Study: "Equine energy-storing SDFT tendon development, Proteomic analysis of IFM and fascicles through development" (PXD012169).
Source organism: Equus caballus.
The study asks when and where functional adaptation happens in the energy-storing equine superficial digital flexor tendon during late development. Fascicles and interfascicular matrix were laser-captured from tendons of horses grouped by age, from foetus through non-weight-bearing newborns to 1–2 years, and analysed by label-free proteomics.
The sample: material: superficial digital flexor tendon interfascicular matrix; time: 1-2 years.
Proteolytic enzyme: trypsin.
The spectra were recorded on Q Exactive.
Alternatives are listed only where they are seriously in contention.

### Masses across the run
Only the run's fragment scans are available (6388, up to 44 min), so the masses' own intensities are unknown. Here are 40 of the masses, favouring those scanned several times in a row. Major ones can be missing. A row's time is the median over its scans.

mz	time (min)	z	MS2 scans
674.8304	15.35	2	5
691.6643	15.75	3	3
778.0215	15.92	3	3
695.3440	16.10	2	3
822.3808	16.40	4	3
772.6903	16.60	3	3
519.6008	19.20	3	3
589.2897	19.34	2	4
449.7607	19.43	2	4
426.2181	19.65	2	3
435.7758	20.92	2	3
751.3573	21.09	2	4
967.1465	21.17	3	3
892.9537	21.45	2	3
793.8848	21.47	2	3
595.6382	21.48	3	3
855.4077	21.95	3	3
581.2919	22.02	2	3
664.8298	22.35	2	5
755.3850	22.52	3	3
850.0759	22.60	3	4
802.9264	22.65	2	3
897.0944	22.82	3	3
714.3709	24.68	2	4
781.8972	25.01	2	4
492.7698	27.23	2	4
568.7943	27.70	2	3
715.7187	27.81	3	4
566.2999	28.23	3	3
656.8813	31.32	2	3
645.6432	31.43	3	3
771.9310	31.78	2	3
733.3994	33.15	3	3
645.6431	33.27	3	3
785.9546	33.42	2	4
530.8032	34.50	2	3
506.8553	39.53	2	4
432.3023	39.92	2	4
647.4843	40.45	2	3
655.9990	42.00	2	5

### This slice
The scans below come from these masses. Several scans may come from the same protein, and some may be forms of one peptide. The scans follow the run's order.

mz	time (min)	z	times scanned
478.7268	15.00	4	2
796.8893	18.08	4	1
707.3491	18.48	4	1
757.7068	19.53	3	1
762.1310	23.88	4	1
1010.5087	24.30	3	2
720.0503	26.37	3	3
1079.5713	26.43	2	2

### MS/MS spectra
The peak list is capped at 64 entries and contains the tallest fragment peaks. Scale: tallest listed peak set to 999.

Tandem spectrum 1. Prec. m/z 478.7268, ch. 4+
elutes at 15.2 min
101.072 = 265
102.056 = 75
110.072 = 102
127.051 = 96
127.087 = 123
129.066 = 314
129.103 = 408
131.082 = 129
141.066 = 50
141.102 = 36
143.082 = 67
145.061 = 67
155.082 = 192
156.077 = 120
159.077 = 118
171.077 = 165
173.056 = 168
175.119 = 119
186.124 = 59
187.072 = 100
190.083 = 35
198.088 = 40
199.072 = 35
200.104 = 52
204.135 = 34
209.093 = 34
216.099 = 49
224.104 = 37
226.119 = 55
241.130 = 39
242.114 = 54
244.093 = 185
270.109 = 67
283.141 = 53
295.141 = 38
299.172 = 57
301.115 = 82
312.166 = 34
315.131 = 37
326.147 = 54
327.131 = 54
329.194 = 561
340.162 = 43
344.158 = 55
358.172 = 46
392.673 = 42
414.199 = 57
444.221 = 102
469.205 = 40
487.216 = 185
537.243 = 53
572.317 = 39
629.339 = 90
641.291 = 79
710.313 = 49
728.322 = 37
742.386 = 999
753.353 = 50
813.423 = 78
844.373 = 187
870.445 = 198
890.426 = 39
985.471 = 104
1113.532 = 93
ID: GDKGEPGSAGADGAP[+15.9949]GKDGPR
Confidence in the match: 90%
Peak identities: 101.072 AG-CO internal, 102.056 immonium E, 127.087 PG-CO internal, 129.066 AG internal, 131.082 SA-CO internal, 141.066 SA-H2O internal, 145.061 a2, 155.082 PG internal, 159.077 SA internal, 171.077 b4-NH3 2+, 173.056 b2, 175.119 y1, 186.124 KG internal, 187.072 GE internal, 198.088 GSA-H2O internal, 200.104 AGA internal, 216.099 GSA internal, 224.104 PGS-H2O internal, 242.114 PGS internal, 244.093 GAD internal, 270.109 DGP internal, 283.141 b3-H2O, 299.172 P[+15.9949]GK internal, 301.115 GADG internal, 312.166 y3-NH3, 315.131 AGAD internal, 329.194 y3, 340.162 b4-H2O, 358.172 b4, 414.199 P[+15.9949]GKD internal, 444.221 y4, 469.205 b5-H2O, 487.216 b5, 572.317 y5, 629.339 y6, 641.291 b7, 710.313 b8-H2O, 728.322 b8, 742.386 y7, 813.423 y8, 870.445 y9, 985.471 y10, 1113.532 y12

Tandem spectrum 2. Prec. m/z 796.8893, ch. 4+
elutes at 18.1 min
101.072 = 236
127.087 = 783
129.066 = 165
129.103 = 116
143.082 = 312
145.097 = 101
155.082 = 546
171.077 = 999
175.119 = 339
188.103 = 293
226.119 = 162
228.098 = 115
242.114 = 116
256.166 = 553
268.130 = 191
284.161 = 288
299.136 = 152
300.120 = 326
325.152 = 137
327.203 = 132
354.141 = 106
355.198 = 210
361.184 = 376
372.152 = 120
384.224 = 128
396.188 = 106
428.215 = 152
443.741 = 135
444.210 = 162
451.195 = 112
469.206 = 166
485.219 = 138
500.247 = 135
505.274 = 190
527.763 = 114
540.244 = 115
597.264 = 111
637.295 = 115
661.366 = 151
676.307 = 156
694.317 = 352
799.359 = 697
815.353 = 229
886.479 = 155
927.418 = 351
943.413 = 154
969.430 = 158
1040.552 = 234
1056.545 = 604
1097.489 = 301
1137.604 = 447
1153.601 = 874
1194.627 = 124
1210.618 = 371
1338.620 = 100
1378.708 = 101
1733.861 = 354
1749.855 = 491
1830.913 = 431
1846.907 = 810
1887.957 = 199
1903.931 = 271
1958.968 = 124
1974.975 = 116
ID: no confident match

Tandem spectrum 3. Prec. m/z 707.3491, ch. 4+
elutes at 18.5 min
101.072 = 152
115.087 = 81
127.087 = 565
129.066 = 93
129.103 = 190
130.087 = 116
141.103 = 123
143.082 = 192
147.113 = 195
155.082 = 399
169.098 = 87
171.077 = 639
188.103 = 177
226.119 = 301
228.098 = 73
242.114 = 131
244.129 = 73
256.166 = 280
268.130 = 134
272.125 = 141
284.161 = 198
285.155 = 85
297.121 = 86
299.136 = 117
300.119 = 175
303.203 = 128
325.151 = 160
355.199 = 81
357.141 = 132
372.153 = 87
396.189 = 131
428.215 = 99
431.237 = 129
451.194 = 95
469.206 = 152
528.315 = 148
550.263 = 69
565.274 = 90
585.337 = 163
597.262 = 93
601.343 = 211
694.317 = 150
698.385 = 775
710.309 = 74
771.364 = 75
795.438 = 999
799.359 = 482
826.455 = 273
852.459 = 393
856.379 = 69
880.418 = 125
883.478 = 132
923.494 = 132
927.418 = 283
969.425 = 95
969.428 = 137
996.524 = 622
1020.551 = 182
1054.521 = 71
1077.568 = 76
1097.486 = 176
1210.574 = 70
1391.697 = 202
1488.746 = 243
ID: GAP[+15.9949]GEKGEGGAP[+15.9949]GIAGPP[+15.9949]GGSGPAGPP[+15.9949]GPQGVK
Confidence in the match: 70%
Peak identities: 101.072 a2, 127.087 GP-CO internal, 129.066 b2, 129.103 y1-H2O, 130.087 y1-NH3, 141.103 PA-CO internal, 143.082 P[+15.9949]G-CO internal, 147.113 y1, 155.082 GP internal, 169.098 PA internal, 171.077 P[+15.9949]G internal, 226.119 PQ internal, 228.098 P[+15.9949]GG internal, 242.114 b3, 268.130 GPP[+15.9949] internal, 284.161 P[+15.9949]GI internal, 285.155 QGV internal, 299.136 b4, 300.119 P[+15.9949]GE internal, 303.203 y3, 325.151 GPP[+15.9949]G internal, 355.199 AP[+15.9949]GI internal, 372.153 P[+15.9949]GGSG internal, 396.189 P[+15.9949]GPQ internal, 428.215 P[+15.9949]GEK internal, 469.206 PP[+15.9949]GGSG internal, 528.315 y5, 550.263 PP[+15.9949]GPQG internal, 585.337 y6, 698.385 y7, 771.364 a9, 795.438 y8, 799.359 b9, 852.459 y9, 856.379 b10, 923.494 y10, 927.418 b11, 1020.551 y11, 1077.568 y12, 1097.486 b13, 1210.574 b14, 1391.697 y16, 1488.746 y17

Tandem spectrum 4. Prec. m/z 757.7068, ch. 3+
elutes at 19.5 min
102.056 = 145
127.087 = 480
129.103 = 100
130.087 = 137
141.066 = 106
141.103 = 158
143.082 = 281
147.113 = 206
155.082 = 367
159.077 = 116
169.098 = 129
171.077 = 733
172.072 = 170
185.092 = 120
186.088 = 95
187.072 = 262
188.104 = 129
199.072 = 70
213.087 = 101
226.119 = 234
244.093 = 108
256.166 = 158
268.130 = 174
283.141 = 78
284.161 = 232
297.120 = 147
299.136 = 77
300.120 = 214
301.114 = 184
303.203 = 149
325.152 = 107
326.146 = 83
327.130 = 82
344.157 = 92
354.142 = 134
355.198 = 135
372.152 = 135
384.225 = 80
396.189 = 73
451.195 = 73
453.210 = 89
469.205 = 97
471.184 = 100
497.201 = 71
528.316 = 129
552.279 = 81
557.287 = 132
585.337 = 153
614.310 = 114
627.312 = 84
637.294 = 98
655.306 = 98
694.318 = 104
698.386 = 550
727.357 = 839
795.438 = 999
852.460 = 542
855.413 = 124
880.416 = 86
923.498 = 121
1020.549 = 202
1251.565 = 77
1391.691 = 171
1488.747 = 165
ID: GEGGAP[+15.9949]GIAGPP[+15.9949]GGSGPAGPP[+15.9949]GPQGVK
Confidence in the match: 75%
Peak identities: 102.056 immonium E, 127.087 GP-CO internal, 129.103 y1-H2O, 130.087 y1-NH3, 141.103 PA-CO internal, 143.082 P[+15.9949]G-CO internal, 147.113 y1, 155.082 GP internal, 159.077 a2, 169.098 PA internal, 171.077 P[+15.9949]G internal, 185.092 AP[+15.9949] internal, 186.088 QG internal, 187.072 b2, 226.119 PQ internal, 244.093 b3, 268.130 GPP[+15.9949] internal, 283.141 GPQ internal, 284.161 P[+15.9949]GI internal, 299.136 GGAP[+15.9949] internal, 301.114 b4, 303.203 y3, 325.152 GPP[+15.9949]G internal, 344.157 a5, 354.142 b5-H2O, 355.198 AP[+15.9949]GI internal, 372.152 b5, 396.189 P[+15.9949]GPQ internal, 453.210 P[+15.9949]GPQG internal, 469.205 PP[+15.9949]GGSG internal, 528.316 y5, 552.279 P[+15.9949]GPQGV internal, 585.337 y6, 627.312 a8, 637.294 b8-H2O, 655.306 b8, 698.386 y7, 795.438 y8, 852.460 y9, 880.416 b11, 923.498 y10, 1020.549 y11, 1251.565 b16, 1391.691 y16, 1488.747 y17

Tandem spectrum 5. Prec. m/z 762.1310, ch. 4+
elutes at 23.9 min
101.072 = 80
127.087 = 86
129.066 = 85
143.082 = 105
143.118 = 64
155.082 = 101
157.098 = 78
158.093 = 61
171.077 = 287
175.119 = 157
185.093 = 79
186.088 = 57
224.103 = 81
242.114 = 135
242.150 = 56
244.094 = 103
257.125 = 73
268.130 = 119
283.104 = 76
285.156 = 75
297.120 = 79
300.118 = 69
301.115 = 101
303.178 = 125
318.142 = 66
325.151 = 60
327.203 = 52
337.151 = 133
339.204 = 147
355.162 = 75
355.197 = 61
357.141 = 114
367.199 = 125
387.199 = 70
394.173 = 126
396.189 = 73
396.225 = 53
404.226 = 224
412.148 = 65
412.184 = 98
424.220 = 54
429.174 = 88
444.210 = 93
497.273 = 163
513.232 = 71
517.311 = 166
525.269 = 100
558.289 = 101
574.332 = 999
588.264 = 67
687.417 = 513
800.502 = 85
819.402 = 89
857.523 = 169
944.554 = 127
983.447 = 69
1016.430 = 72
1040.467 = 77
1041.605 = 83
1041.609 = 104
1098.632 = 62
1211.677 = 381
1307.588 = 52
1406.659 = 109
ID: GDAGQP[+15.9949]GEKGSP[+15.9949]GP[+15.9949]QGPP[+15.9949]GVP[+15.9949]GPSGLIGITGAR
Confidence in the match: 15%
Not ruled out: GDAGQP[+15.9949]GEKGSP[+15.9949]GPQGP[+15.9949]P[+15.9949]GVP[+15.9949]GPSGLIGITGAR (prob. 15%)
Localization is not certain.
Peak identities (first sequence): 101.072 immonium Q, 127.087 GP-CO internal, 129.066 AG internal, 143.082 P[+15.9949]G-CO internal, 155.082 GP internal, 157.098 GV internal, 158.093 y1-NH3, 171.077 P[+15.9949]G internal, 175.119 y1, 185.093 PS internal, 186.088 GQ internal, 242.114 QP[+15.9949] internal, 244.094 b3, 257.125 AGQ internal, 268.130 GPP[+15.9949] internal, 283.104 b4-H2O, 300.118 P[+15.9949]GE internal, 301.115 b4, 303.178 y3, 325.151 GPP[+15.9949]G internal, 355.162 P[+15.9949]GPS internal, 355.197 PSGL internal, 367.199 PP[+15.9949]GV internal, 387.199 y4-NH3, 396.189 P[+15.9949]QGP internal, 404.226 y4, 412.148 b5-NH3, 412.184 P[+15.9949]GP[+15.9949]Q internal, 429.174 b5, 517.311 y5, 525.269 P[+15.9949]GPSGL internal, 574.332 y6, 687.417 y7, 800.502 y8, 857.523 y9, 944.554 y10, 1041.605 y11, 1098.632 y12, 1211.677 y13

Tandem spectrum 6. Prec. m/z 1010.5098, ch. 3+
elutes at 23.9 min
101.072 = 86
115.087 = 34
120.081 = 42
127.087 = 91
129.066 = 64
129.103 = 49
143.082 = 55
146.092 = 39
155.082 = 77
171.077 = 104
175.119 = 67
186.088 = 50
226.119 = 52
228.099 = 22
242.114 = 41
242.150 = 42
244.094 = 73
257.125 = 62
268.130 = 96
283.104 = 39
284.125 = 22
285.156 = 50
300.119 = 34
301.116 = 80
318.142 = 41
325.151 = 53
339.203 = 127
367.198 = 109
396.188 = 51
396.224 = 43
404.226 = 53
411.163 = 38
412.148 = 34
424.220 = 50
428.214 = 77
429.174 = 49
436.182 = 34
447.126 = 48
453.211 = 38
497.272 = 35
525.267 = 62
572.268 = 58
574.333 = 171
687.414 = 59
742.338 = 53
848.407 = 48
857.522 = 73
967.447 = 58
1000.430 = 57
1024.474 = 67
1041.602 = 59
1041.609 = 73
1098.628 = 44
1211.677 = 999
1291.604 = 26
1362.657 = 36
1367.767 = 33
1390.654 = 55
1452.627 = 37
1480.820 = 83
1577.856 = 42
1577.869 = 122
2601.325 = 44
ID: GDAGQP[+15.9949]GEKGSP[+15.9949]GPQGPP[+15.9949]GVP[+15.9949]GPSGLIGITGAR
Confidence in the match: 35%
Peak identities: 101.072 immonium Q, 127.087 GP-CO internal, 129.066 AG internal, 143.082 P[+15.9949]G-CO internal, 155.082 GP internal, 171.077 P[+15.9949]G internal, 175.119 y1, 186.088 GQ internal, 226.119 PQ internal, 242.114 QP[+15.9949] internal, 244.094 b3, 257.125 AGQ internal, 268.130 P[+15.9949]GP internal, 283.104 b4-H2O, 300.119 P[+15.9949]GE internal, 301.116 b4, 325.151 GPP[+15.9949]G internal, 367.198 PP[+15.9949]GV internal, 396.188 P[+15.9949]GPQ internal, 404.226 y4, 411.163 b5-H2O, 412.148 b5-NH3, 428.214 P[+15.9949]GEK internal, 429.174 b5, 453.211 P[+15.9949]GPQG internal, 525.267 P[+15.9949]GPSGL internal, 572.268 P[+15.9949]GEKGS internal, 574.333 y6, 687.414 y7, 857.522 y9, 1000.430 b11, 1041.602 y11, 1098.628 y12, 1211.677 y13, 1367.767 y15, 1452.627 b16, 1480.820 y16, 1577.869 y17, 2601.325 y28

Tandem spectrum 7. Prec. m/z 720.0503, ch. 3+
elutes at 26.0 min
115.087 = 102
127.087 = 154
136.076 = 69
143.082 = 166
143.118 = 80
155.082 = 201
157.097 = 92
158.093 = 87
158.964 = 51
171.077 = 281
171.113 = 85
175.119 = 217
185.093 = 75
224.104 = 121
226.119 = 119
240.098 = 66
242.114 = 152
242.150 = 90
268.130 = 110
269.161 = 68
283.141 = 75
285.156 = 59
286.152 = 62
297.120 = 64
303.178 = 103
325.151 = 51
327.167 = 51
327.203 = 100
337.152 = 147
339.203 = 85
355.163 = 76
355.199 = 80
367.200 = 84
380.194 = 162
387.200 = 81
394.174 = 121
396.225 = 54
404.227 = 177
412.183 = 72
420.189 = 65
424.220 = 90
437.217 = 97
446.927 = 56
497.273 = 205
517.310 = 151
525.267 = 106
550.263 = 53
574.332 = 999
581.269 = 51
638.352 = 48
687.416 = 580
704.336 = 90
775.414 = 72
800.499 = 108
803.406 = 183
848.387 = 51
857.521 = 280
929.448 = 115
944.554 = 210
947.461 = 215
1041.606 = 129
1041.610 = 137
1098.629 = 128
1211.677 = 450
ID: GSPGPQGPP[+15.9949]GVP[+15.9949]GPSGLIGITGAR
Confidence in the match: 35%
Not ruled out: GSP[+15.9949]GPQGPPGVP[+15.9949]GPSGLIGITGAR (prob. 30%)
Localization is not certain.
Peak identities (first sequence): 127.087 PG-CO internal, 143.082 P[+15.9949]G-CO internal, 143.118 GL-CO internal, 155.082 PG internal, 157.097 GV internal, 158.093 y1-NH3, 171.077 P[+15.9949]G internal, 171.113 GL internal, 175.119 y1, 185.093 SP internal, 224.104 b3-H2O, 226.119 PQ internal, 242.114 b3, 268.130 GPP[+15.9949] internal, 283.141 GPQ internal, 286.152 y3-NH3, 303.178 y3, 325.151 GPP[+15.9949]G internal, 327.167 GVP[+15.9949]G internal, 355.163 P[+15.9949]GPS internal, 355.199 PSGL internal, 367.200 PP[+15.9949]GV internal, 380.194 PGPQ internal, 387.200 y4-NH3, 404.227 y4, 412.183 P[+15.9949]GPSG internal, 437.217 PGPQG internal, 517.310 y5, 525.267 P[+15.9949]GPSGL internal, 550.263 PQGPP[+15.9949]G internal, 574.332 y6, 581.269 b7, 687.416 y7, 800.499 y8, 848.387 b10, 857.521 y9, 929.448 b11-H2O, 944.554 y10, 947.461 b11, 1041.606 y11, 1098.629 y12, 1211.677 y13

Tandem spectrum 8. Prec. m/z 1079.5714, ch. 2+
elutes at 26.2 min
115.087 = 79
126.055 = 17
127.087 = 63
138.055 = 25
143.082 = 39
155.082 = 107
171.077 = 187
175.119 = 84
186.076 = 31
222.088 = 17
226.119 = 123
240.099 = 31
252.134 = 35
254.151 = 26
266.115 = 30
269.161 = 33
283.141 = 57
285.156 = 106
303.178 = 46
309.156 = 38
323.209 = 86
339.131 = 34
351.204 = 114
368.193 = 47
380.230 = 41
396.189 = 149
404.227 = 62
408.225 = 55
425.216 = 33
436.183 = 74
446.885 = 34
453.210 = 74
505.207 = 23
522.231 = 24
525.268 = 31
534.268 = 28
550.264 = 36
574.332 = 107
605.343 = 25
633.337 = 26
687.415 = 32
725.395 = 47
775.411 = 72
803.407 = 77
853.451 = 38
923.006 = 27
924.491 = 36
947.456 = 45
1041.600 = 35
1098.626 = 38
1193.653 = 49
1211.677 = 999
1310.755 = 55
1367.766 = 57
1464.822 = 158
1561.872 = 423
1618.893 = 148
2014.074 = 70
ID: GSP[+15.9949]GPQGPPGVP[+15.9949]GPSGLIGITGAR
Confidence in the match: 70%
Peak identities: 127.087 GP-CO internal, 143.082 P[+15.9949]G-CO internal, 155.082 GP internal, 171.077 P[+15.9949]G internal, 175.119 y1, 226.119 PQ internal, 240.099 b3-H2O, 252.134 GPP internal, 254.151 PGV internal, 283.141 GPQ internal, 303.178 y3, 309.156 GPPG internal, 351.204 PPGV internal, 396.189 P[+15.9949]GPQ internal, 404.227 y4, 453.210 P[+15.9949]GPQG internal, 522.231 b6-H2O, 525.268 P[+15.9949]GPSGL internal, 534.268 PQGPPG internal, 550.264 P[+15.9949]GPQGP internal, 574.332 y6, 687.415 y7, 947.456 b11, 1041.600 y11, 1098.626 y12, 1211.677 y13, 1310.755 y14, 1367.766 y15, 1464.822 y16, 1561.872 y17, 1618.893 y18, 2014.074 y22

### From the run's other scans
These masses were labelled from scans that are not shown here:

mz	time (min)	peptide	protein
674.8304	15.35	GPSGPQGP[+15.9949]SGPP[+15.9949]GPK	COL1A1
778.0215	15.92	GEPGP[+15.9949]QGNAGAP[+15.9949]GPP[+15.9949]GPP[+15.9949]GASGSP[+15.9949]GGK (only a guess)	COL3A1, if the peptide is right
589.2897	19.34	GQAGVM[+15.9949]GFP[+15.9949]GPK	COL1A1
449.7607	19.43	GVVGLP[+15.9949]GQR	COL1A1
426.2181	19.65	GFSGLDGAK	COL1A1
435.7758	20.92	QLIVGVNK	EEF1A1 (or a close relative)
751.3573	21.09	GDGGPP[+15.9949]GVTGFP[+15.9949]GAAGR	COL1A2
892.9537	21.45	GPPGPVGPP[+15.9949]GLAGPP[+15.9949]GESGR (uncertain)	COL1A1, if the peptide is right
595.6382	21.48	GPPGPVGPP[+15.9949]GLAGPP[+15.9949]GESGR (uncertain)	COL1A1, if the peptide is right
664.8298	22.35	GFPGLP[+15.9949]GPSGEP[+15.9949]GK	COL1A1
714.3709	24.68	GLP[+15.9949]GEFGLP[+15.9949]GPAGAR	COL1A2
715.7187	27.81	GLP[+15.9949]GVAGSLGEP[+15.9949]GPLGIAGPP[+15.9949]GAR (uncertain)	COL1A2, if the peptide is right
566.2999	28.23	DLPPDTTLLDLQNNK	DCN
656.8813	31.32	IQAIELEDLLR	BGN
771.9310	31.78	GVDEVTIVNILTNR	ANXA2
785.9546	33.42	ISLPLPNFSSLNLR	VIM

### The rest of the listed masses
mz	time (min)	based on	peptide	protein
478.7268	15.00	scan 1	GDKGEPGSAGADGAP[+15.9949]GKDGPR	COL3A1
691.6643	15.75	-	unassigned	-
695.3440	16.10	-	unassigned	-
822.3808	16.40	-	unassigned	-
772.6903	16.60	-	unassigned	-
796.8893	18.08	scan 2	unassigned	-
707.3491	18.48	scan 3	GAP[+15.9949]GEKGEGGAP[+15.9949]GIAGPP[+15.9949]GGSGPAGPP[+15.9949]GPQGVK (uncertain)	COL3A1, if the peptide is right
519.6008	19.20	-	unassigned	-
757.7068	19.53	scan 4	GEGGAP[+15.9949]GIAGPP[+15.9949]GGSGPAGPP[+15.9949]GPQGVK (uncertain)	COL3A1, if the peptide is right
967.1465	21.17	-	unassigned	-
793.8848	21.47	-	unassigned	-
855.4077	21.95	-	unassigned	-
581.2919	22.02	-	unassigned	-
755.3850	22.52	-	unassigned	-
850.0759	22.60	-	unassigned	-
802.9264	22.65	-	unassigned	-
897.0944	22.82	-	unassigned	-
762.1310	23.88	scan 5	GDAGQP[+15.9949]GEKGSP[+15.9949]GP[+15.9949]QGPP[+15.9949]GVP[+15.9949]GPSGLIGITGAR (only a guess)	COL3A1, if the peptide is right
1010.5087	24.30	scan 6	GDAGQP[+15.9949]GEKGSP[+15.9949]GPQGPP[+15.9949]GVP[+15.9949]GPSGLIGITGAR (only a guess)	COL3A1, if the peptide is right
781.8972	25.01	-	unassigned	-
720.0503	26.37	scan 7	GSPGPQGPP[+15.9949]GVP[+15.9949]GPSGLIGITGAR (only a guess)	COL3A1, if the peptide is right
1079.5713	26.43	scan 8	GSP[+15.9949]GPQGPPGVP[+15.9949]GPSGLIGITGAR (uncertain)	COL3A1, if the peptide is right
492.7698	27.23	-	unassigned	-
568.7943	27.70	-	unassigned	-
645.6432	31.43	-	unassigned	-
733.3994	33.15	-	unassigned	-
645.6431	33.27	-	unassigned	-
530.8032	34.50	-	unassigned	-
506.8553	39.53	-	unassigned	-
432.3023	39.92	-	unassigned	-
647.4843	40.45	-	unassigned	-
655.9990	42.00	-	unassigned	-